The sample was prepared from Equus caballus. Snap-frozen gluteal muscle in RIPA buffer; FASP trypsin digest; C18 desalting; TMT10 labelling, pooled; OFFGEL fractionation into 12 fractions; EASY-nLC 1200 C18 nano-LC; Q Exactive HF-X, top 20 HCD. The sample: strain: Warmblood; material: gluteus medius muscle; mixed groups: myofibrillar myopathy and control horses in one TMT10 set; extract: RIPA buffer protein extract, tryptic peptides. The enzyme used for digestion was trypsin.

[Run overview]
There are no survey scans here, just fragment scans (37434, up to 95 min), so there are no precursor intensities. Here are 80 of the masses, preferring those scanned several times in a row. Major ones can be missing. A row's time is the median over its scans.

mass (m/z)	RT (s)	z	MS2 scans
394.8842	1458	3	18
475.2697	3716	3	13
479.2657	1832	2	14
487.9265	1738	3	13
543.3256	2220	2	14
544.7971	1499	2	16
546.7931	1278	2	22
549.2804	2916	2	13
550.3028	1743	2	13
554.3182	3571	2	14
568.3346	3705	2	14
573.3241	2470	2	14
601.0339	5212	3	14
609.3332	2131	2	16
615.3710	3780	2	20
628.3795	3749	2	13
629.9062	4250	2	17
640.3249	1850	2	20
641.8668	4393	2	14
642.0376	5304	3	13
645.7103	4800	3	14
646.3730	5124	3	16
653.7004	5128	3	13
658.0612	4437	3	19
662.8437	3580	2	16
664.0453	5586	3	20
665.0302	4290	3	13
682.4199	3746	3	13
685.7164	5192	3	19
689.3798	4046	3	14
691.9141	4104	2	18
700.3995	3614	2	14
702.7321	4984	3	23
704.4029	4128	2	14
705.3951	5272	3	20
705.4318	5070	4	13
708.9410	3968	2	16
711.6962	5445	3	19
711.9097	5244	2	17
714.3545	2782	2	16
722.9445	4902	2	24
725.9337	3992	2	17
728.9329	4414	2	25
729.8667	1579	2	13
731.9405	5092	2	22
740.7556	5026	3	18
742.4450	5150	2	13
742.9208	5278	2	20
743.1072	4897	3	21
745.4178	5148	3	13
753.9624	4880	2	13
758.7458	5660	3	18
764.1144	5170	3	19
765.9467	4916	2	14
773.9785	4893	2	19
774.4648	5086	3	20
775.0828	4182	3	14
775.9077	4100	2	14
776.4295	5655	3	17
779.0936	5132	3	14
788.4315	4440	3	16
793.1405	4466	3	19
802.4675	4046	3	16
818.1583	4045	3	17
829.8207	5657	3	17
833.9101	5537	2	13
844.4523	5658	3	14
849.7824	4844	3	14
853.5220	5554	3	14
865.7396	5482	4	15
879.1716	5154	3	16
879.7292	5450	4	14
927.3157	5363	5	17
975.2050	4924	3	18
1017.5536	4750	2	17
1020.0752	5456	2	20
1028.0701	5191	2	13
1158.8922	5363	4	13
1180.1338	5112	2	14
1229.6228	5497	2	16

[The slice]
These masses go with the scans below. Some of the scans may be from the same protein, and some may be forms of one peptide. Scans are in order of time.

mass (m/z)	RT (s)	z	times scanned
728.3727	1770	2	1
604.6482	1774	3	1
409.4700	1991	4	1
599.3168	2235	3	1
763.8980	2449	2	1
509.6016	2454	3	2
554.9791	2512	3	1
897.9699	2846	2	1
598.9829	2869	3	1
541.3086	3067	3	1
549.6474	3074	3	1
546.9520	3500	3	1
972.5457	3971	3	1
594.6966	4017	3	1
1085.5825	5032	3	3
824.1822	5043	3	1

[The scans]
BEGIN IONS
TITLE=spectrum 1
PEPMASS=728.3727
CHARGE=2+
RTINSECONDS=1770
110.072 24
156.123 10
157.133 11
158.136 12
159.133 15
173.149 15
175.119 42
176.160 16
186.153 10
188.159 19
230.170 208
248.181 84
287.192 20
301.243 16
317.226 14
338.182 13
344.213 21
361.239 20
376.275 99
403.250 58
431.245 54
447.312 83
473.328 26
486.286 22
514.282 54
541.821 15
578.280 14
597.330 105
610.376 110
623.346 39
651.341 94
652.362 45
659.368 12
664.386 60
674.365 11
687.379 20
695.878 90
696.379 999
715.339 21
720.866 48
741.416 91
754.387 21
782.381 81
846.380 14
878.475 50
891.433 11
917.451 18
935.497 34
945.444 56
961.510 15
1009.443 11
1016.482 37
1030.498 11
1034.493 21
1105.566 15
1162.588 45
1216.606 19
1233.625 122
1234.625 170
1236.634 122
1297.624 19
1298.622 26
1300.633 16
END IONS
Proposed peptide: [TMT6plex]-GGSM[Oxidation]HMYAK[TMT6plex] (0.99)
Marked peaks: 110.072 is imm(H) | 230.170 is intact tag | 287.192 is b(1) | 344.213 is b(2) | 376.275 is y(1) | 403.250 is a(3) | 431.245 is b(3) | 447.312 is y(2) | 514.282 is b(4)-64 | 578.280 is b(4) | 610.376 is y(3) | 651.341 is b(5)-64 | 696.379 is precursor-64^2+ | 715.339 is b(5) | 741.416 is y(4) | 782.381 is b(6)-64 | 846.380 is b(6) | 878.475 is y(5) | 945.444 is b(7)-64 | 961.510 is y(6)-64 | 1009.443 is b(7) | 1016.482 is b(8)-64 | 1105.566 is y(8)-64

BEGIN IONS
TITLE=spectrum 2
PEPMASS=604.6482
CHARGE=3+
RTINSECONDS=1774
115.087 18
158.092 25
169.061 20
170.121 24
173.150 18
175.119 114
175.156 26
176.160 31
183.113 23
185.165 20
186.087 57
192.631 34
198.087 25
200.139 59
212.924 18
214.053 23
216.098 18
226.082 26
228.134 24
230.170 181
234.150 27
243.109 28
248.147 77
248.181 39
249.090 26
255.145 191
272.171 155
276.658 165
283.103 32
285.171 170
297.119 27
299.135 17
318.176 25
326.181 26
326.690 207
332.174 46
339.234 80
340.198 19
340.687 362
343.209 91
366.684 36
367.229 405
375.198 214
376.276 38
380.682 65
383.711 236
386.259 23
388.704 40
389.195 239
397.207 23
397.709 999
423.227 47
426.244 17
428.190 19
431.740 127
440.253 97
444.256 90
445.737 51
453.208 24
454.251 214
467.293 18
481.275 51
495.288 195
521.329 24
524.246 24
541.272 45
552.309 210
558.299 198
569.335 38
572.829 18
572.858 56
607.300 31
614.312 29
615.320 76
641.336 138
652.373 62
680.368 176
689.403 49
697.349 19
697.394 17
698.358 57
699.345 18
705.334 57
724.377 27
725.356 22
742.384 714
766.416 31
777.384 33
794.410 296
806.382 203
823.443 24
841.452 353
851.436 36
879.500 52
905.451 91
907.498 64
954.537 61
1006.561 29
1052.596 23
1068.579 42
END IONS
Proposed peptide: [TMT6plex]-HQGQNLVTM[Oxidation]NTAPR (0.99)
Marked peaks: 158.092 is y(1)-17 | 175.119 is y(1) | 186.087 is internal QG | 198.087 is internal NT-18 | 200.139 is internal NL-28 | 216.098 is internal NT | 228.134 is internal NL | 230.170 is intact tag | 243.109 is internal QN | 248.147 is b(2)^2+ | 249.090 is internal TM[Oxidation] | 255.145 is y(2)-17 | 272.171 is y(2) | 276.658 is b(3)^2+ | 326.181 is y(3)-17 | 332.174 is b(4)-17^2+ | 339.234 is a(1) | 340.687 is b(4)^2+ | 343.209 is y(3) | 367.229 is b(1) | 388.704 is b(5)-18^2+ | 389.195 is b(5)-17^2+ | 397.709 is b(5)^2+ | 426.244 is y(4)-18 | 428.190 is internal QGQN | 444.256 is y(4) | 445.737 is b(6)-17^2+ | 454.251 is b(6)^2+ | 467.293 is a(2) | 495.288 is b(2) | 541.272 is y(5)-17 | 552.309 is b(3) | 558.299 is y(5) | 641.336 is y(6)-64 | 652.373 is a(4) | 680.368 is b(4) | 705.334 is y(6) | 742.384 is y(7)-64 | 766.416 is a(5) | 777.384 is b(5)-17 | 794.410 is b(5) | 806.382 is y(7) | 841.452 is y(8)-64 | 879.500 is a(6) | 905.451 is y(8) | 907.498 is b(6) | 954.537 is y(9)-64 | 1006.561 is b(7) | 1068.579 is y(10)-64

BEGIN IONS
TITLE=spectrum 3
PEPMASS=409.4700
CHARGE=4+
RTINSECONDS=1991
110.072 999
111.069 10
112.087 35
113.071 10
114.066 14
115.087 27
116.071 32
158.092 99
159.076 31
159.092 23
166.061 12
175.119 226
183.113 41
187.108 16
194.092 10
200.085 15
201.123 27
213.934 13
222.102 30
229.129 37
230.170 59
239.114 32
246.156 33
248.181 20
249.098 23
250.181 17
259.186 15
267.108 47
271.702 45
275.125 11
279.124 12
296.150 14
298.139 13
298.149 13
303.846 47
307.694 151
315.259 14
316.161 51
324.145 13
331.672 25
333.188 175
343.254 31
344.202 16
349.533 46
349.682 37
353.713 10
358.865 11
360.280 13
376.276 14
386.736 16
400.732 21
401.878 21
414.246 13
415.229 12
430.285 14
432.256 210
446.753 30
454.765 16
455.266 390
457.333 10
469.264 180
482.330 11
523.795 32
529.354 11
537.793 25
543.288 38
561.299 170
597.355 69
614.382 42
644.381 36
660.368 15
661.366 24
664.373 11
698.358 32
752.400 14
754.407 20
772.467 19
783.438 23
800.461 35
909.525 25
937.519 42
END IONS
Proposed peptide: [TMT6plex]-LRDWHHEVSAR (0.99)
Marked peaks: 110.072 is imm(H) | 112.087 is imm(R-17) | 158.092 is y(1)-17 | 159.076 is internal SA | 159.092 is imm(W) | 175.119 is y(1) | 187.108 is internal VS | 229.129 is y(2)-17 | 230.170 is intact tag | 239.114 is internal HE-28 | 246.156 is y(2) | 249.098 is internal HE-18 | 250.181 is b(2)^2+ | 267.108 is internal HE | 275.125 is internal HH | 296.150 is internal WH-28 | 307.694 is b(3)^2+ | 315.259 is a(1) | 316.161 is y(3)-17 | 324.145 is internal WH | 333.188 is y(3) | 343.254 is b(1) | 349.682 is y(6)^2+ | 358.865 is b(6)^3+ | 400.732 is b(4)^2+ | 401.878 is b(7)^3+ | 414.246 is y(4)-18 | 415.229 is y(4)-17 | 432.256 is y(4) | 469.264 is b(5)^2+ | 482.330 is b(2)-17 | 537.793 is b(6)^2+ | 543.288 is y(5)-18 | 561.299 is y(5) | 597.355 is b(3)-17 | 614.382 is b(3) | 698.358 is y(6) | 772.467 is a(4) | 783.438 is b(4)-17 | 800.461 is b(4) | 909.525 is a(5) | 937.519 is b(5)

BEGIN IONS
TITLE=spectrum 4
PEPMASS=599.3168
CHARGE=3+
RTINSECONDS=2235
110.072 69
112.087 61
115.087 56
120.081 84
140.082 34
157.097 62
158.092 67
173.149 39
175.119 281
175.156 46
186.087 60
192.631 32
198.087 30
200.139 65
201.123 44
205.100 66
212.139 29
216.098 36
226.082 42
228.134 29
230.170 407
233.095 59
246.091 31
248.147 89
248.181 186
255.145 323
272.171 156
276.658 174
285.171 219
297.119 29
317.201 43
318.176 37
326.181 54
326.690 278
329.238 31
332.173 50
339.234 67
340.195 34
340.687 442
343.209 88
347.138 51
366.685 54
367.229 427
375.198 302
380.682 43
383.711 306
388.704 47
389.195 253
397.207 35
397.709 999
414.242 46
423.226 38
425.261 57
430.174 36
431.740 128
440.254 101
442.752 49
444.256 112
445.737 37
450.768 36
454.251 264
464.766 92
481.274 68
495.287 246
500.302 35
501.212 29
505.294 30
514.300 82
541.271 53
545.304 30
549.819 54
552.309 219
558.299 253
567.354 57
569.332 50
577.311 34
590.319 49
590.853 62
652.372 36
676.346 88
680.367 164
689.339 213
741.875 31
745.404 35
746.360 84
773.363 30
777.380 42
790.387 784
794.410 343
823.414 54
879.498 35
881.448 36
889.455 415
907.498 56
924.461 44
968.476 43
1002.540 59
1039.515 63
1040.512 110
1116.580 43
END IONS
Relative to scan 2, the neutral mass is about 15.99 Da lighter. Shared peaks include that scan's b(5)^2+, b(6), b(6)^2+, y(1), y(2), y(3), y(4) and y(5). Shifted by that mass: that scan's y(6) to 689.339, y(7) to 790.387, y(8) to 889.455.
Proposed peptide: [TMT6plex]-HQGQNLVTMNTAPR (0.99)
Marked peaks: 110.072 is imm(H) | 112.087 is imm(R-17) | 158.092 is y(1)-17 | 175.119 is y(1) | 186.087 is internal QG | 198.087 is internal NT-18 | 200.139 is internal NL-28 | 201.123 is internal VT | 205.100 is internal TM-28 | 216.098 is internal NT | 228.134 is internal NL | 230.170 is intact tag | 233.095 is internal TM | 246.091 is internal MN | 248.147 is b(2)^2+ | 255.145 is y(2)-17 | 272.171 is y(2) | 276.658 is b(3)^2+ | 326.181 is y(3)-17 | 332.173 is b(4)-17^2+ | 339.234 is a(1) | 340.687 is b(4)^2+ | 343.209 is y(3) | 347.138 is internal TMN | 367.229 is b(1) | 388.704 is b(5)-18^2+ | 389.195 is b(5)-17^2+ | 397.709 is b(5)^2+ | 444.256 is y(4) | 445.737 is b(6)-17^2+ | 454.251 is b(6)^2+ | 495.287 is b(2) | 541.271 is y(5)-17 | 545.304 is b(8)-18^2+ | 552.309 is b(3) | 558.299 is y(5) | 652.372 is a(4) | 680.367 is b(4) | 689.339 is y(6) | 773.363 is y(7)-17 | 777.380 is b(5)-17 | 790.387 is y(7) | 794.410 is b(5) | 879.498 is a(6) | 889.455 is y(8) | 907.498 is b(6) | 1002.540 is y(9) | 1116.580 is y(10)

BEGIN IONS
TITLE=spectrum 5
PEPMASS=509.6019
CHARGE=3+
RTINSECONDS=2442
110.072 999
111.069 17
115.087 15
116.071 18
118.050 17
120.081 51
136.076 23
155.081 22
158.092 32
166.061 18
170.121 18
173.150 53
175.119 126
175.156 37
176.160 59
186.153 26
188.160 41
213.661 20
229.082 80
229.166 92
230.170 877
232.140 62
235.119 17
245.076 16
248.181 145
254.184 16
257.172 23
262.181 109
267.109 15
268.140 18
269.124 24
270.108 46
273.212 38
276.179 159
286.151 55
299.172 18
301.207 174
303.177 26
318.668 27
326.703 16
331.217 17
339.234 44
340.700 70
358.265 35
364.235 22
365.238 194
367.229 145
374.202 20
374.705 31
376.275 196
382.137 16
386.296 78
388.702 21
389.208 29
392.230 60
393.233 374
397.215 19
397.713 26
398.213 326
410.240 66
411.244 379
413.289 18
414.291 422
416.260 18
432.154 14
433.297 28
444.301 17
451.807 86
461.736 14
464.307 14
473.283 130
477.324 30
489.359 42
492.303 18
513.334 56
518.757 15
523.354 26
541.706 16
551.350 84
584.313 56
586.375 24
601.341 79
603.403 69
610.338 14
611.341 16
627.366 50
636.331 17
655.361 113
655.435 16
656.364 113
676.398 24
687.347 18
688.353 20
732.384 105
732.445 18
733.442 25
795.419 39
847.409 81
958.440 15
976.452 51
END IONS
Proposed peptide: [TMT6plex]-ALHEDMQGLQR (0.99)
Marked peaks: 110.072 is imm(H) | 158.092 is y(1)-17 | 175.119 is y(1) | 230.170 is intact tag | 245.076 is internal ED | 267.109 is internal HE | 273.212 is a(1) | 276.179 is b(3)^2+ | 286.151 is y(2)-17 | 299.172 is internal QGL | 301.207 is b(1) | 303.177 is y(2) | 340.700 is b(4)^2+ | 382.137 is internal HED | 386.296 is a(2) | 389.208 is b(5)-18^2+ | 398.213 is b(5)^2+ | 414.291 is b(2) | 416.260 is y(3) | 432.154 is internal DMQG | 473.283 is y(4) | 518.757 is b(7)-18^2+ | 523.354 is a(3) | 551.350 is b(3) | 584.313 is y(5)-17 | 601.341 is y(5) | 732.384 is y(6) | 795.419 is b(5) | 847.409 is y(7) | 958.440 is y(8)-18 | 976.452 is y(8)

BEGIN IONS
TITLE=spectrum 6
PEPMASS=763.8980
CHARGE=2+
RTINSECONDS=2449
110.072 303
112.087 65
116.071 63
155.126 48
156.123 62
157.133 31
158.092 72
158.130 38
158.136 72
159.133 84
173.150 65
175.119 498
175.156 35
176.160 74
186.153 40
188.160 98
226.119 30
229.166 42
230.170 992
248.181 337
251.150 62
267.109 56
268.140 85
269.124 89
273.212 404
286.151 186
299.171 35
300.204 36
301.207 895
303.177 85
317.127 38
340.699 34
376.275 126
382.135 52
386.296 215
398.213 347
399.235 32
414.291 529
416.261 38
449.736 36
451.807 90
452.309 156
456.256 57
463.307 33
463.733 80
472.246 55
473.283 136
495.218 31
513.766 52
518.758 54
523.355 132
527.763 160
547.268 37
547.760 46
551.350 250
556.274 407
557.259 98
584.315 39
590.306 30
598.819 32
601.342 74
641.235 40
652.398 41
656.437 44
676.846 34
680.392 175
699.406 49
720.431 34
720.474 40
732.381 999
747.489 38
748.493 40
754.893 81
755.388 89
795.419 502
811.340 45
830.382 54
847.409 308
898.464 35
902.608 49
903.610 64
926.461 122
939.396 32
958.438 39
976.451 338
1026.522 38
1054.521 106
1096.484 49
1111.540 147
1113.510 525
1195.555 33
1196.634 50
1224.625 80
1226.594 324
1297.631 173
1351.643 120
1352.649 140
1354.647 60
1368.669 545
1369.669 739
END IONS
Same neutral mass as scan 5, at another charge and at about the same time. Recurring here: that scan's y(1), y(2), y(3), y(4), y(5), y(6), y(7) and y(8).
Proposed peptide: [TMT6plex]-ALHEDMQGLQR (0.99)
Marked peaks: 110.072 is imm(H) | 112.087 is imm(R-17) | 158.092 is y(1)-17 | 175.119 is y(1) | 230.170 is intact tag | 251.150 is internal LH | 267.109 is internal HE | 273.212 is a(1) | 286.151 is y(2)-17 | 299.171 is internal QGL | 301.207 is b(1) | 303.177 is y(2) | 317.127 is internal MQG | 382.135 is internal HED | 386.296 is a(2) | 398.213 is b(5)^2+ | 399.235 is y(3)-17 | 414.291 is b(2) | 416.261 is y(3) | 456.256 is y(4)-17 | 463.733 is b(6)^2+ | 473.283 is y(4) | 495.218 is internal LHED | 518.758 is b(7)-18^2+ | 523.355 is a(3) | 527.763 is b(7)^2+ | 547.268 is b(8)-18^2+ | 547.760 is b(8)-17^2+ | 551.350 is b(3) | 556.274 is b(8)^2+ | 557.259 is y(9)^2+ | 584.315 is y(5)-17 | 601.342 is y(5) | 652.398 is a(4) | 676.846 is b(10)^2+ | 680.392 is b(4) | 732.381 is y(6) | 754.893 is precursor-18^2+ | 755.388 is precursor-17^2+ | 795.419 is b(5) | 830.382 is y(7)-17 | 847.409 is y(7) | 898.464 is a(6) | 926.461 is b(6) | 958.438 is y(8)-18 | 976.451 is y(8) | 1026.522 is a(7) | 1054.521 is b(7) | 1096.484 is y(9)-17 | 1111.540 is b(8) | 1113.510 is y(9) | 1196.634 is a(9) | 1224.625 is b(9) | 1226.594 is y(10)

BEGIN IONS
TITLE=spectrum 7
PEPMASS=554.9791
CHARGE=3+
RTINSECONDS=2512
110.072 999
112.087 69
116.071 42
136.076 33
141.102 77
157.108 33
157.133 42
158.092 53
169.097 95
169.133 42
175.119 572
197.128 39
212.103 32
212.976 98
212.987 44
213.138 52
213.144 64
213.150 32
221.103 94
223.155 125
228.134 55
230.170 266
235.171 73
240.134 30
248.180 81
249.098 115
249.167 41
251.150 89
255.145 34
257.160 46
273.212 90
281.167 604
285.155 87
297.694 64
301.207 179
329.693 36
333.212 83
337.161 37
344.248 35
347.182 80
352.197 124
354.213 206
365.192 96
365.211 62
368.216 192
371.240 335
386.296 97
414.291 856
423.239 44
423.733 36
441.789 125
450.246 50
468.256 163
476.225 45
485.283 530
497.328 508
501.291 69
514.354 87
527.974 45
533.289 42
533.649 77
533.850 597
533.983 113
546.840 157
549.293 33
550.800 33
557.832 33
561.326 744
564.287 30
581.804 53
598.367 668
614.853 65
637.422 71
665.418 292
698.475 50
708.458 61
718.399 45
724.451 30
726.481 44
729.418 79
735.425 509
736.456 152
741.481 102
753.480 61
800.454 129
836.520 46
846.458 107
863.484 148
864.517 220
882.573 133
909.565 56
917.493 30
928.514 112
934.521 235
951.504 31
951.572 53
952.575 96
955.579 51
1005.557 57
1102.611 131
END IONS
Proposed peptide: [TMT6plex]-ALM[Oxidation]PAAQHLNPVR (0.99)
Marked peaks: 110.072 is imm(H) | 112.087 is imm(R-17) | 141.102 is internal PA-28 | 157.108 is y(1)-18 | 158.092 is y(1)-17 | 169.097 is internal PA | 169.133 is internal PV-28 | 175.119 is y(1) | 197.128 is internal PV | 212.103 is internal NP | 223.155 is internal HL-28 | 228.134 is internal LN | 230.170 is intact tag | 240.134 is internal PAA | 251.150 is internal HL | 257.160 is y(2)-17 | 273.212 is a(1) | 301.207 is b(1) | 337.161 is internal AQH | 354.213 is y(3)-17 | 365.192 is internal HLN | 368.216 is y(6)^2+ | 371.240 is y(3) | 386.296 is a(2) | 414.291 is b(2) | 423.733 is y(7)-17^2+ | 450.246 is internal AQHL | 468.256 is y(4)-17 | 485.283 is y(4) | 497.328 is b(3)-64 | 533.289 is b(8)^2+ | 533.649 is precursor-64^3+ | 533.983 is precursor-64^3+ M+1 | 561.326 is b(3) | 598.367 is y(5) | 665.418 is b(5)-64 | 718.399 is y(6)-17 | 729.418 is b(5) | 735.425 is y(6) | 736.456 is b(6)-64 | 800.454 is b(6) | 846.458 is y(7)-17 | 863.484 is y(7) | 864.517 is b(7)-64 | 917.493 is y(8)-17 | 928.514 is b(7) | 934.521 is y(8) | 1005.557 is y(9) | 1102.611 is y(10)

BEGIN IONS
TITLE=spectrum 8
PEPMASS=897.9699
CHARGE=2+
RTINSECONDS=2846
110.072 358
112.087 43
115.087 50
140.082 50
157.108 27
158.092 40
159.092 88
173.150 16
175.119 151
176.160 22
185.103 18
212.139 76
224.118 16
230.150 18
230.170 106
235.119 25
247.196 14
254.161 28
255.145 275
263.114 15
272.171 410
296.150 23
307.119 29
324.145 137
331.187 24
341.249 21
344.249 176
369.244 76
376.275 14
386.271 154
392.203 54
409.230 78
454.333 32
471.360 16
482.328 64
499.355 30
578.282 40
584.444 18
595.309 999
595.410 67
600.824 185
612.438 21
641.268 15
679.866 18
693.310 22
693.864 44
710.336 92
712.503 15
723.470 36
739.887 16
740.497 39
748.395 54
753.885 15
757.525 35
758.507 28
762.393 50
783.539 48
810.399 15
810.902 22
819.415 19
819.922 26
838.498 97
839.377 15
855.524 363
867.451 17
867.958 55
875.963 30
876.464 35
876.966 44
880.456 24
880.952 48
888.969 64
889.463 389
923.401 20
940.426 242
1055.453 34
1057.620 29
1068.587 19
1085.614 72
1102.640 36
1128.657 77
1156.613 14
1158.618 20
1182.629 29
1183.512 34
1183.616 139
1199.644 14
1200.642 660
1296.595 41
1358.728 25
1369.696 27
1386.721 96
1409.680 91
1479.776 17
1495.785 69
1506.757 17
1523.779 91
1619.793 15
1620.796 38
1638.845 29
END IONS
Proposed peptide: [TMT6plex]-RLIQDTEDWHPR (0.99)
Marked peaks: 110.072 is imm(H) | 112.087 is imm(R-17) | 157.108 is y(1)-18 | 158.092 is y(1)-17 | 159.092 is imm(W) | 175.119 is y(1) | 230.170 is intact tag | 235.119 is internal HP | 254.161 is y(2)-18 | 255.145 is y(2)-17 | 272.171 is y(2) | 296.150 is internal WH-28 | 324.145 is internal WH | 386.271 is b(1) | 392.203 is y(3)-17 | 409.230 is y(3) | 471.360 is a(2) | 482.328 is b(2)-17 | 499.355 is b(2) | 578.282 is y(4)-17 | 584.444 is a(3) | 595.309 is y(4) | 595.410 is b(3)-17 | 600.824 is b(8)^2+ | 612.438 is b(3) | 693.310 is y(5)-17 | 693.864 is b(9)^2+ | 710.336 is y(5) | 712.503 is a(4) | 723.470 is b(4)-17 | 740.497 is b(4) | 753.885 is b(10)-17^2+ | 762.393 is b(10)^2+ | 838.498 is b(5)-17 | 839.377 is y(6) | 855.524 is b(5) | 888.969 is precursor-18^2+ | 889.463 is precursor-17^2+ | 923.401 is y(7)-17 | 940.426 is y(7) | 1055.453 is y(8) | 1057.620 is a(7) | 1068.587 is b(7)-17 | 1085.614 is b(7) | 1182.629 is b(8)-18 | 1183.512 is y(9) | 1183.616 is b(8)-17 | 1200.642 is b(8) | 1296.595 is y(10) | 1358.728 is a(9) | 1369.696 is b(9)-17 | 1386.721 is b(9) | 1409.680 is y(11) | 1495.785 is a(10) | 1506.757 is b(10)-17 | 1523.779 is b(10)

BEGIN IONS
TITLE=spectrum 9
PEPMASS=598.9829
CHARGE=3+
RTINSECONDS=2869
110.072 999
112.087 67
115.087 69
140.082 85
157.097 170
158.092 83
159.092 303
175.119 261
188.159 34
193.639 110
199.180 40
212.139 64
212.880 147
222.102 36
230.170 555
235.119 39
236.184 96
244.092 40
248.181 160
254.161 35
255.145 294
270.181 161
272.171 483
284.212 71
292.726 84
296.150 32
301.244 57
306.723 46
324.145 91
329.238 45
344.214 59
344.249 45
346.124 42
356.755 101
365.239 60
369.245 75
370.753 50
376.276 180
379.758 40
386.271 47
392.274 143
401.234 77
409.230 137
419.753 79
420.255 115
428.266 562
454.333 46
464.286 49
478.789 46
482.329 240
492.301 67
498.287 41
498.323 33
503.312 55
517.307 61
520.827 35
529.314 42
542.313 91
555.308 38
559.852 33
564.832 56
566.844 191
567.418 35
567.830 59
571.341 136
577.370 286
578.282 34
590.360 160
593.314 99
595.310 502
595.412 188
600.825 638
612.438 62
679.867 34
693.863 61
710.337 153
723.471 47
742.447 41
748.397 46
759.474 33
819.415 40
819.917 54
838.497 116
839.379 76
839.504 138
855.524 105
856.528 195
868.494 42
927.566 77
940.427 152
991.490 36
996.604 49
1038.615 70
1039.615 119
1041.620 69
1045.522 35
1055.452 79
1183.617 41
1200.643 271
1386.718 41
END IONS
Same neutral mass as scan 8, in a different charge state and at about the same time. The peaks in common include scan 8's y(1), y(2), y(3), y(4), y(5), y(6), y(7) and y(8).
Proposed peptide: [TMT6plex]-RLIQDTEDWHPR (0.99)
Marked peaks: 110.072 is imm(H) | 112.087 is imm(R-17) | 158.092 is y(1)-17 | 159.092 is imm(W) | 175.119 is y(1) | 193.639 is b(1)^2+ | 230.170 is intact tag | 235.119 is internal HP | 244.092 is internal QD | 254.161 is y(2)-18 | 255.145 is y(2)-17 | 272.171 is y(2) | 296.150 is internal WH-28 | 306.723 is b(3)^2+ | 324.145 is internal WH | 346.124 is internal DTE | 370.753 is b(4)^2+ | 386.271 is b(1) | 409.230 is y(3) | 419.753 is b(5)-17^2+ | 428.266 is b(5)^2+ | 478.789 is b(6)^2+ | 482.329 is b(2)-17 | 578.282 is y(4)-17 | 593.314 is precursor-17^3+ | 595.310 is y(4) | 595.412 is b(3)-17 | 600.825 is b(8)^2+ | 612.438 is b(3) | 693.863 is b(9)^2+ | 710.337 is y(5) | 723.471 is b(4)-17 | 838.497 is b(5)-17 | 839.379 is y(6) | 855.524 is b(5) | 940.427 is y(7) | 1055.452 is y(8) | 1183.617 is b(8)-17 | 1200.643 is b(8) | 1386.718 is b(9)

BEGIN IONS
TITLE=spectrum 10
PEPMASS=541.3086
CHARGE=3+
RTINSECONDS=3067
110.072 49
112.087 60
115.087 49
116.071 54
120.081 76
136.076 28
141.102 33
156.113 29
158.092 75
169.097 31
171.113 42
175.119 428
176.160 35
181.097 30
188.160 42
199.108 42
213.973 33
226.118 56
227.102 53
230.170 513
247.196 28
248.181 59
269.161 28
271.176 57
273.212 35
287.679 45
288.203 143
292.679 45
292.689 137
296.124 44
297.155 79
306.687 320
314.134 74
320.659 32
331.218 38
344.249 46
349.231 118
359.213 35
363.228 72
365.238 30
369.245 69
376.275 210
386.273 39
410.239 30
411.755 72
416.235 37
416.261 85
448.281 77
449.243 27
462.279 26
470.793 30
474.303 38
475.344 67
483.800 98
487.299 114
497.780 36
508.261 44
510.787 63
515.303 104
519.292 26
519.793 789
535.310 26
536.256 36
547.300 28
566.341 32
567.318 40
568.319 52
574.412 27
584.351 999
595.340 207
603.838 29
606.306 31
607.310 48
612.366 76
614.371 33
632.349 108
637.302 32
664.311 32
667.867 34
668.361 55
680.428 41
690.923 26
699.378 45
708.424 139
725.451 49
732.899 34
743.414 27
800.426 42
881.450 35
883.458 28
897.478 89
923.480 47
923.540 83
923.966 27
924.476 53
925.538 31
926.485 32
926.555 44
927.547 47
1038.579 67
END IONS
Proposed peptide: [TMT6plex]-RPELPTDPAGALR (0.99)
Marked peaks: 112.087 is imm(R-17) | 141.102 is internal PA-28 | 158.092 is y(1)-17 | 169.097 is internal PA | 171.113 is internal PT-28 | 175.119 is y(1) | 181.097 is internal PT-18 | 199.108 is internal PT | 226.118 is internal PAG | 227.102 is internal PE | 230.170 is intact tag | 271.176 is y(2)-17 | 288.203 is y(2) | 292.679 is y(6)^2+ | 296.124 is internal PTD-18 | 297.155 is internal PAGA | 306.687 is b(3)^2+ | 314.134 is internal PTD | 363.228 is b(4)^2+ | 386.273 is b(1) | 410.239 is internal PAGAL | 411.755 is b(5)^2+ | 416.261 is y(4) | 449.243 is y(9)^2+ | 462.279 is b(6)^2+ | 487.299 is y(5) | 510.787 is b(7)-18^2+ | 519.793 is b(7)^2+ | 535.310 is precursor-18^3+ | 568.319 is b(8)^2+ | 584.351 is y(6) | 595.340 is b(3)-17 | 603.838 is b(9)^2+ | 612.366 is b(3) | 632.349 is b(10)^2+ | 667.867 is b(11)^2+ | 668.361 is b(11)^2+ M+1 | 699.378 is y(7) | 708.424 is b(4)-17 | 725.451 is b(4) | 800.426 is y(8) | 897.478 is y(9) | 1038.579 is b(7)

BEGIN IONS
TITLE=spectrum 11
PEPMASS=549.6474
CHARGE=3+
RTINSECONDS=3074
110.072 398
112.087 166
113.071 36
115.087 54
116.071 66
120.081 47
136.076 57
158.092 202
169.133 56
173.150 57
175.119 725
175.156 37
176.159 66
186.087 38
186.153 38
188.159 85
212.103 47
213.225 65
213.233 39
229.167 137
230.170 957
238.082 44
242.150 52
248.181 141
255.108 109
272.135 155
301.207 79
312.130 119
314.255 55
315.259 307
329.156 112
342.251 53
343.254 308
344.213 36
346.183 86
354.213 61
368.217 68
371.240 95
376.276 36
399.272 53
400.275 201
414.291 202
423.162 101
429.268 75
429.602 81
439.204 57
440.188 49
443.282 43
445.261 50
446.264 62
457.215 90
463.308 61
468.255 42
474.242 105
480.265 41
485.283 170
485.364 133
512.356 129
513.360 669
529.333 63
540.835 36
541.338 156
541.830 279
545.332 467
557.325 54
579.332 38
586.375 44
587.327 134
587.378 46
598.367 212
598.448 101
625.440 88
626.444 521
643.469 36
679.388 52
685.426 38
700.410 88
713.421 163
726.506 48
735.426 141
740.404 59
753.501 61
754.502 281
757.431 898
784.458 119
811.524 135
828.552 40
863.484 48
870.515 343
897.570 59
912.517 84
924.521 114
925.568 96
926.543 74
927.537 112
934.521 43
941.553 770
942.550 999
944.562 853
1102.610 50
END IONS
Relative to scan 7, this peptide measures about 16.00 Da lighter. Recurring here: that scan's y(3), y(4), y(5), y(6), y(6)^2+, y(7), y(8) and y(10). Shifted by that mass: that scan's b(3) to 545.332, b(5) to 713.421, b(6) to 784.458, b(7) to 912.517.
Proposed peptide: [TMT6plex]-ALMPAAQHLNPVR (0.99)
Marked peaks: 110.072 is imm(H) | 112.087 is imm(R-17) | 158.092 is y(1)-17 | 175.119 is y(1) | 230.170 is intact tag | 301.207 is b(1) | 354.213 is y(3)-17 | 368.217 is y(6)^2+ | 371.240 is y(3) | 414.291 is b(2) | 468.255 is y(4)-17 | 485.283 is y(4) | 545.332 is b(3) | 598.367 is y(5) | 685.426 is a(5) | 713.421 is b(5) | 735.426 is y(6) | 784.458 is b(6) | 863.484 is y(7) | 912.517 is b(7) | 934.521 is y(8) | 1102.610 is y(10)
Looks chimeric with: [TMT6plex]-IGLIQGNR (2+), giving 346.183 is y(3) | 400.275 is b(2) | 474.242 is y(4) | 513.360 is b(3) | 587.327 is y(5) | 626.444 is b(4) | 700.410 is y(6) | 754.502 is b(5) | 757.431 is y(7) | 811.524 is b(6) | 925.568 is b(7)

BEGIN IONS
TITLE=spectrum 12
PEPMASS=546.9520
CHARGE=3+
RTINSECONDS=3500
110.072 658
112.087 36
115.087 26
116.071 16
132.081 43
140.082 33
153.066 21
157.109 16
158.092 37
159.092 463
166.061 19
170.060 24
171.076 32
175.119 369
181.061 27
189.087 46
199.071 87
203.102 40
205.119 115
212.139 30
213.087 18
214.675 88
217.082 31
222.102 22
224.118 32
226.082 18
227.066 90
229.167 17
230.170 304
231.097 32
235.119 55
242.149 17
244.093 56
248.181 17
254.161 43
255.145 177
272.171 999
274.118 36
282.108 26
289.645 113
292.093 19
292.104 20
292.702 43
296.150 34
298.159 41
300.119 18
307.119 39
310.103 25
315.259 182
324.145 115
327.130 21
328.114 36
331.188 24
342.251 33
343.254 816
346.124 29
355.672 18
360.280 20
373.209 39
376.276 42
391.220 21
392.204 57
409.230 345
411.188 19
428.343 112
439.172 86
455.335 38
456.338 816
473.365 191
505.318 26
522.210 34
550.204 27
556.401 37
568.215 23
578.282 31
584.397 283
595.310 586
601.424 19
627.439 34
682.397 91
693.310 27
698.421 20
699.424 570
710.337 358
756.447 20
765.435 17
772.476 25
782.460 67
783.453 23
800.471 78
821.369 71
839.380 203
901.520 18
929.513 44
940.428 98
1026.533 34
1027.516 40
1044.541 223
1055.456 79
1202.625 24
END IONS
Relative to scan 8, this peptide measures about 156.09 Da lighter. Shared peaks include scan 8's y(1), y(2), y(3), y(4), y(5), y(6), y(7) and y(8). Shifted by that mass: that scan's b(2) to 343.254 (b(1) here), b(3) to 456.338 (b(2) here), b(4) to 584.397 (b(3) here), b(5) to 699.424 (b(4) here), b(7) to 929.513 (b(6) here).
Proposed peptide: [TMT6plex]-LIQDTEDWHPR (0.99)
Marked peaks: 110.072 is imm(H) | 112.087 is imm(R-17) | 157.109 is y(1)-18 | 158.092 is y(1)-17 | 159.092 is imm(W) | 175.119 is y(1) | 189.087 is internal DT-28 | 199.071 is internal DT-18 | 203.102 is internal TE-28 | 205.119 is y(3)^2+ | 213.087 is internal TE-18 | 217.082 is internal DT | 230.170 is intact tag | 231.097 is internal TE | 235.119 is internal HP | 242.149 is internal IQ | 244.093 is internal QD | 254.161 is y(2)-18 | 255.145 is y(2)-17 | 272.171 is y(2) | 289.645 is y(4)-17^2+ | 296.150 is internal WH-28 | 298.159 is y(4)^2+ | 315.259 is a(1) | 324.145 is internal WH | 328.114 is internal DTE-18 | 343.254 is b(1) | 346.124 is internal DTE | 355.672 is y(5)^2+ | 391.220 is y(3)-18 | 392.204 is y(3)-17 | 409.230 is y(3) | 411.188 is y(6)-18^2+ | 428.343 is a(2) | 439.172 is internal DWH | 456.338 is b(2) | 556.401 is a(3) | 568.215 is internal EDWH | 578.282 is y(4)-17 | 584.397 is b(3) | 595.310 is y(4) | 682.397 is b(4)-17 | 693.310 is y(5)-17 | 699.424 is b(4) | 710.337 is y(5) | 772.476 is a(5) | 782.460 is b(5)-18 | 783.453 is b(5)-18 M+1 | 800.471 is b(5) | 821.369 is y(6)-18 | 839.380 is y(6) | 901.520 is a(6) | 929.513 is b(6) | 940.428 is y(7) | 1026.533 is b(7)-18 | 1027.516 is b(7)-17 | 1044.541 is b(7) | 1055.456 is y(8)

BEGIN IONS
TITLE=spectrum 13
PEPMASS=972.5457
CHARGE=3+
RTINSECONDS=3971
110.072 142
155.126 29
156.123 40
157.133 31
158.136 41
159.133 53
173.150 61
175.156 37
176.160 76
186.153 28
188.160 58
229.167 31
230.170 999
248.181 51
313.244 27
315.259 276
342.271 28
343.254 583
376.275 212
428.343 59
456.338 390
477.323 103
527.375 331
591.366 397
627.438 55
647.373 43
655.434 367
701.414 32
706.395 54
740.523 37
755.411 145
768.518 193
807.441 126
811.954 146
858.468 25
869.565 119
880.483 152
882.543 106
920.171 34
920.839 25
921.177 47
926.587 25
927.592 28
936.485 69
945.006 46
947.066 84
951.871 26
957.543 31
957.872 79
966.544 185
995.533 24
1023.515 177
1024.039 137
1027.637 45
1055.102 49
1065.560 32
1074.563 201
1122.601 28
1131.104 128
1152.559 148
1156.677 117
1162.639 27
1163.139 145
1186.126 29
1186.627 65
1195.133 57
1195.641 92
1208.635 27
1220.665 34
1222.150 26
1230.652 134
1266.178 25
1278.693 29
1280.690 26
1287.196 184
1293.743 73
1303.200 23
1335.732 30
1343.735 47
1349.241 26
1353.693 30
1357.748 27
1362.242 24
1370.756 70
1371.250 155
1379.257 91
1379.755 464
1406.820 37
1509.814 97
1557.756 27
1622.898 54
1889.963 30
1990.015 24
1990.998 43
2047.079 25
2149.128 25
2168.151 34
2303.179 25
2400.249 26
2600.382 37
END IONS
Proposed peptide: [TMT6plex]-ILAQITGTEHLK[TMT6plex]ESETDNTK[TMT6plex] (0.99)
Marked peaks: 110.072 is imm(H) | 230.170 is intact tag | 315.259 is a(1) | 343.254 is b(1) | 376.275 is y(1) | 428.343 is a(2) | 456.338 is b(2) | 477.323 is y(2) | 527.375 is b(3) | 591.366 is y(3) | 627.438 is a(4) | 647.373 is b(10)^2+ | 655.434 is b(4) | 706.395 is y(4) | 740.523 is a(5) | 755.411 is y(9)^2+ | 768.518 is b(5) | 807.441 is y(5) | 811.954 is y(10)^2+ | 858.468 is y(19)^3+ | 869.565 is b(6) | 880.483 is y(11)^2+ | 882.543 is b(12)^2+ | 926.587 is b(7) | 927.592 is b(7) M+1 | 936.485 is y(6) | 945.006 is y(12)^2+ | 947.066 is b(13)^2+ | 966.544 is precursor-18^3+ | 995.533 is y(13)^2+ | 1023.515 is y(7) | 1024.039 is y(14)^2+ | 1027.637 is b(8) | 1055.102 is b(15)^2+ | 1065.560 is y(15)-18^2+ | 1074.563 is y(15)^2+ | 1122.601 is y(16)-17^2+ | 1131.104 is y(16)^2+ | 1152.559 is y(8) | 1156.677 is b(9) | 1163.139 is b(17)^2+ | 1186.126 is y(17)-18^2+ | 1186.627 is y(17)-17^2+ | 1195.133 is y(17)^2+ | 1195.641 is y(17)^2+ M+1 | 1222.150 is y(18)-17^2+ | 1230.652 is y(18)^2+ | 1287.196 is y(19)^2+ | 1293.743 is b(10) | 1406.820 is b(11) | 1509.814 is y(9) | 1622.898 is y(10) | 2047.079 is y(14)

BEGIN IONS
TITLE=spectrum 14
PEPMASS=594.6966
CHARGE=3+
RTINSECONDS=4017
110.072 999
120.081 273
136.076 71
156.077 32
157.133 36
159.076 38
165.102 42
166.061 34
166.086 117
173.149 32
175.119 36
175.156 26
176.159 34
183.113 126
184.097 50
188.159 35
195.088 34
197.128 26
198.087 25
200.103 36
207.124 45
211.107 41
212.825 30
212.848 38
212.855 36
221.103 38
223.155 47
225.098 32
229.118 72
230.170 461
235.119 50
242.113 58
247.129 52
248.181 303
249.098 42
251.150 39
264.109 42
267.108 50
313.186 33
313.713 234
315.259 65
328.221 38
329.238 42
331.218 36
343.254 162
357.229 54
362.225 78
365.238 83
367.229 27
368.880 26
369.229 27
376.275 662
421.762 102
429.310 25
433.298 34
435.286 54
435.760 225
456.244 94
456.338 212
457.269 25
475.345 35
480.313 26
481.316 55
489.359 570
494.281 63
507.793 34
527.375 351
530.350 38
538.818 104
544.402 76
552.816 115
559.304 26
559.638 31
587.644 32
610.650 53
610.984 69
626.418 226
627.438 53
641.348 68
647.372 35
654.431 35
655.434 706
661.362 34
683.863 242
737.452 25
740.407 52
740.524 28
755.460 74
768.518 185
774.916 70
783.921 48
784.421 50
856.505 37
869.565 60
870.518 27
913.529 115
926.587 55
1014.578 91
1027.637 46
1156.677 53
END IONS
Compared with scan 13, the neutral mass is about 1133.55 Da lighter. Shared peaks include that scan's b(4), b(5), b(6), b(7), b(8), b(9), b(10)^2+ and y(1). Moved by the same mass, divided by the ion's charge: that scan's y(10) to 489.359 (y(2) here), y(11)^2+ to 313.713 (y(3)^2+ here), y(14) to 913.529 (y(6) here), y(14)^2+ to 457.269 (y(6)^2+ here), y(15)^2+ to 507.793 (y(7)^2+ here).
Proposed peptide: [TMT6plex]-ILAQITGTEHLK[TMT6plex] (0.99)
Marked peaks: 110.072 is imm(H) | 159.076 is internal TG | 200.103 is internal AQ | 223.155 is internal HL-28 | 230.170 is intact tag | 249.098 is internal EH-18 | 251.150 is internal HL | 267.108 is internal EH | 313.186 is internal LAQ | 313.713 is y(3)^2+ | 315.259 is a(1) | 343.254 is b(1) | 369.229 is y(4)-18^2+ | 376.275 is y(1) | 456.338 is b(2) | 457.269 is y(6)^2+ | 489.359 is y(2) | 507.793 is y(7)^2+ | 527.375 is b(3) | 626.418 is y(3) | 627.438 is a(4) | 647.372 is b(10)^2+ | 655.434 is b(4) | 737.452 is y(4)-18 | 740.524 is a(5) | 755.460 is y(4) | 768.518 is b(5) | 856.505 is y(5) | 869.565 is b(6) | 913.529 is y(6) | 926.587 is b(7) | 1014.578 is y(7) | 1027.637 is b(8) | 1156.677 is b(9)

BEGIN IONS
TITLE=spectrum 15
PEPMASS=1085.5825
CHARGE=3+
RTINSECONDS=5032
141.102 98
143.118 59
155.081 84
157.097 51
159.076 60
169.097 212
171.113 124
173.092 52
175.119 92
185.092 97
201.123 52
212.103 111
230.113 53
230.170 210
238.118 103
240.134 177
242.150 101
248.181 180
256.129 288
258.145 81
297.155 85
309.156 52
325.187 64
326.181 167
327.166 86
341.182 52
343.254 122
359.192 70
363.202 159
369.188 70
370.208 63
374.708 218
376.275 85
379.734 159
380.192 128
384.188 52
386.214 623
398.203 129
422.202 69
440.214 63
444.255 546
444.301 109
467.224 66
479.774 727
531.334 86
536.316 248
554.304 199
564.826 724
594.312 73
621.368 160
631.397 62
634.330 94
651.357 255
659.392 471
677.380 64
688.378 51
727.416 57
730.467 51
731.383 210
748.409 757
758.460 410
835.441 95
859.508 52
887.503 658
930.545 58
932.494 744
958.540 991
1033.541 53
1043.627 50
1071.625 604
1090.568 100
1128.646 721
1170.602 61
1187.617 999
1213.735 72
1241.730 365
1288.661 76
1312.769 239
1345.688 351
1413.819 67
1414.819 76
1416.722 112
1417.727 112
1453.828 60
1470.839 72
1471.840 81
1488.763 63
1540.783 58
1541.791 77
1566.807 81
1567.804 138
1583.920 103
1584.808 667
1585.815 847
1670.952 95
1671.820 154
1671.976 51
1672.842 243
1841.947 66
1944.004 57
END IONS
Proposed peptide: [TMT6plex]-LTSQVEALGLATGLSPAAGTPGTPSPPPAPGGR (0.99)
Marked peaks: 141.102 is internal PA-28 | 143.118 is internal LG-28 | 155.081 is internal PG | 157.097 is internal SP-28 | 159.076 is internal TG | 169.097 is internal PA | 171.113 is internal LG | 173.092 is internal AT | 175.119 is y(1) | 185.092 is internal SP | 201.123 is internal LS | 212.103 is internal PGG | 230.113 is internal ATG | 230.170 is intact tag | 238.118 is internal SPA-18 | 240.134 is internal PAA | 242.150 is internal ALG | 256.129 is internal SPA | 258.145 is internal GLS | 297.155 is internal PAAG | 326.181 is y(7)^2+ | 327.166 is internal SPAA | 343.254 is b(1) | 359.192 is internal TGLS | 363.202 is internal PPPA | 369.188 is y(4)-17 | 374.708 is y(8)^2+ | 380.192 is internal PAPGG | 386.214 is y(4) | 398.203 is internal PAAGT | 440.214 is internal PGTPS | 444.301 is b(2) | 531.334 is b(3) | 554.304 is y(6) | 594.312 is y(13)^2+ | 631.397 is a(4) | 634.330 is y(7)-17 | 651.357 is y(7) | 659.392 is b(4) | 730.467 is a(5) | 731.383 is y(8)-17 | 748.409 is y(8) | 758.460 is b(5) | 835.441 is y(9) | 859.508 is a(6) | 887.503 is b(6) | 930.545 is a(7) | 932.494 is y(10) | 958.540 is b(7) | 1033.541 is y(11) | 1043.627 is a(8) | 1071.625 is b(8) | 1090.568 is y(12) | 1128.646 is b(9) | 1187.617 is y(13) | 1213.735 is a(10) | 1241.730 is b(10) | 1288.661 is y(14) | 1312.769 is b(11) | 1345.688 is y(15) | 1413.819 is b(12) | 1414.819 is b(12) M+1 | 1416.722 is y(16) | 1417.727 is y(16) M+1 | 1470.839 is b(13) | 1471.840 is b(13) M+1 | 1566.807 is y(18)-18 | 1567.804 is y(18)-18 M+1 | 1583.920 is b(14) | 1584.808 is y(18) | 1585.815 is y(18) M+1 | 1670.952 is b(15) | 1671.976 is b(15) M+1 | 1841.947 is y(21)

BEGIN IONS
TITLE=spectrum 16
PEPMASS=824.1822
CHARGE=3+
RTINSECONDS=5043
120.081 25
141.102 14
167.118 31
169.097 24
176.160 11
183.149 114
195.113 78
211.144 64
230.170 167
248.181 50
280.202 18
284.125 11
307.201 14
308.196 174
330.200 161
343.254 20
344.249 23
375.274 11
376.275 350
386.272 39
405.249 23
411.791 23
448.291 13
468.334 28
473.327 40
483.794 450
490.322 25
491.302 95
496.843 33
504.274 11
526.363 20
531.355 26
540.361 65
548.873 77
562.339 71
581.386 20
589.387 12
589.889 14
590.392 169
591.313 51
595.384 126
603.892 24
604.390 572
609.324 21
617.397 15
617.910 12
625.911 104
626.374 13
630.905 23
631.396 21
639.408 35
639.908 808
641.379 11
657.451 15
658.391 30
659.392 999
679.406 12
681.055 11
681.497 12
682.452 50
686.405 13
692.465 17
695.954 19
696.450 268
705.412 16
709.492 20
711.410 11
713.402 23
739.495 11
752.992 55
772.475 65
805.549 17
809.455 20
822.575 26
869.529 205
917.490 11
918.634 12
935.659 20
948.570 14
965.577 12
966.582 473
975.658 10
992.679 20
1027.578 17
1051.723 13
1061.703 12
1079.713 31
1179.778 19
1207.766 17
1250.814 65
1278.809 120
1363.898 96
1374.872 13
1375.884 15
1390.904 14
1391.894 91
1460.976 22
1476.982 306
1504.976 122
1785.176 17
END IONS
Proposed peptide: [TMT6plex]-RPLILLGSQALLPPIPADK[TMT6plex] (0.99)
Marked peaks: 141.102 is internal PA-28 | 167.118 is internal PP-28 | 169.097 is internal PA | 183.149 is internal PL-28 | 195.113 is internal PP | 211.144 is internal PL | 230.170 is intact tag | 284.125 is internal PAD | 308.196 is internal LPP | 330.200 is y(4)^2+ | 376.275 is y(1) | 386.272 is b(1) | 405.249 is internal PPIP | 411.791 is b(5)^2+ | 468.334 is b(6)^2+ | 483.794 is y(7)^2+ | 491.302 is y(2) | 496.843 is b(7)^2+ | 531.355 is b(8)-18^2+ | 540.361 is b(8)^2+ | 562.339 is y(3) | 591.313 is internal PPIPAD | 595.384 is b(9)-18^2+ | 604.390 is b(9)^2+ | 630.905 is b(10)-18^2+ | 631.396 is b(10)-17^2+ | 639.908 is b(10)^2+ | 641.379 is y(4)-18 | 659.392 is y(4) | 681.497 is a(4) | 692.465 is b(4)-17 | 696.450 is b(11)^2+ | 709.492 is b(4) | 752.992 is b(12)^2+ | 772.475 is y(5) | 805.549 is b(5)-17 | 822.575 is b(5) | 869.529 is y(6) | 918.634 is b(6)-17 | 935.659 is b(6) | 948.570 is y(7)-18 | 966.582 is y(7) | 975.658 is b(7)-17 | 992.679 is b(7) | 1051.723 is a(8) | 1061.703 is b(8)-18 | 1079.713 is b(8) | 1179.778 is a(9) | 1207.766 is b(9) | 1250.814 is a(10) | 1278.809 is b(10) | 1363.898 is a(11) | 1374.872 is b(11)-17 | 1375.884 is b(11)-17 M+1 | 1391.894 is b(11) | 1476.982 is a(12) | 1504.976 is b(12)

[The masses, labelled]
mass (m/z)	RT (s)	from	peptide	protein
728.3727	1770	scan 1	[TMT6plex]-GGSM[Oxidation]HMYAK[TMT6plex]	PDHA1
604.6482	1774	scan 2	[TMT6plex]-HQGQNLVTM[Oxidation]NTAPR	G6PC1
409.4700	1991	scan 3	[TMT6plex]-LRDWHHEVSAR	PDLIM5
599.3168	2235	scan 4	[TMT6plex]-HQGQNLVTMNTAPR	G6PC1
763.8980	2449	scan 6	[TMT6plex]-ALHEDMQGLQR	SMTNL2
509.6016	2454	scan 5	[TMT6plex]-ALHEDMQGLQR	SMTNL2
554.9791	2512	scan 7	[TMT6plex]-ALM[Oxidation]PAAQHLNPVR	ILVBL
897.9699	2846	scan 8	[TMT6plex]-RLIQDTEDWHPR	PDLIM5
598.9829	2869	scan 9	[TMT6plex]-RLIQDTEDWHPR	PDLIM5
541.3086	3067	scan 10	[TMT6plex]-RPELPTDPAGALR	PPM1F
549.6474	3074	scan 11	[TMT6plex]-ALMPAAQHLNPVR	ILVBL
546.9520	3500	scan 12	[TMT6plex]-LIQDTEDWHPR	PDLIM5
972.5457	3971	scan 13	[TMT6plex]-ILAQITGTEHLK[TMT6plex]ESETDNTK[TMT6plex]	PDLIM5
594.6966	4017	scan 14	[TMT6plex]-ILAQITGTEHLK[TMT6plex]	PDLIM5
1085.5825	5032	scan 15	[TMT6plex]-LTSQVEALGLATGLSPAAGTPGTPSPPPAPGGR	SMTNL2
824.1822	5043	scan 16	[TMT6plex]-RPLILLGSQALLPPIPADK[TMT6plex]	ILVBL

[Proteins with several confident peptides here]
- Scans 3, 8, 9, 12, 13 and 14: 5 peptides of PDZ and LIM domain 5 (PDLIM5, A0A5F5PRT5). These scans cover residues 165-176, 187-206 and 224-234 of its 239 residues.
- Scans 5, 6 and 15: 2 peptides of Smoothelin like 2 (SMTNL2, A0A3Q2H2M7). These scans cover residues 30-40 and 77-109 of its 460 residues.
- Scans 7, 11 and 16: 2 peptides of 2-hydroxyacyl-CoA lyase 2 (ILVBL, F6QMZ5). These scans cover residues 289-307 and 441-453 of its 636 residues.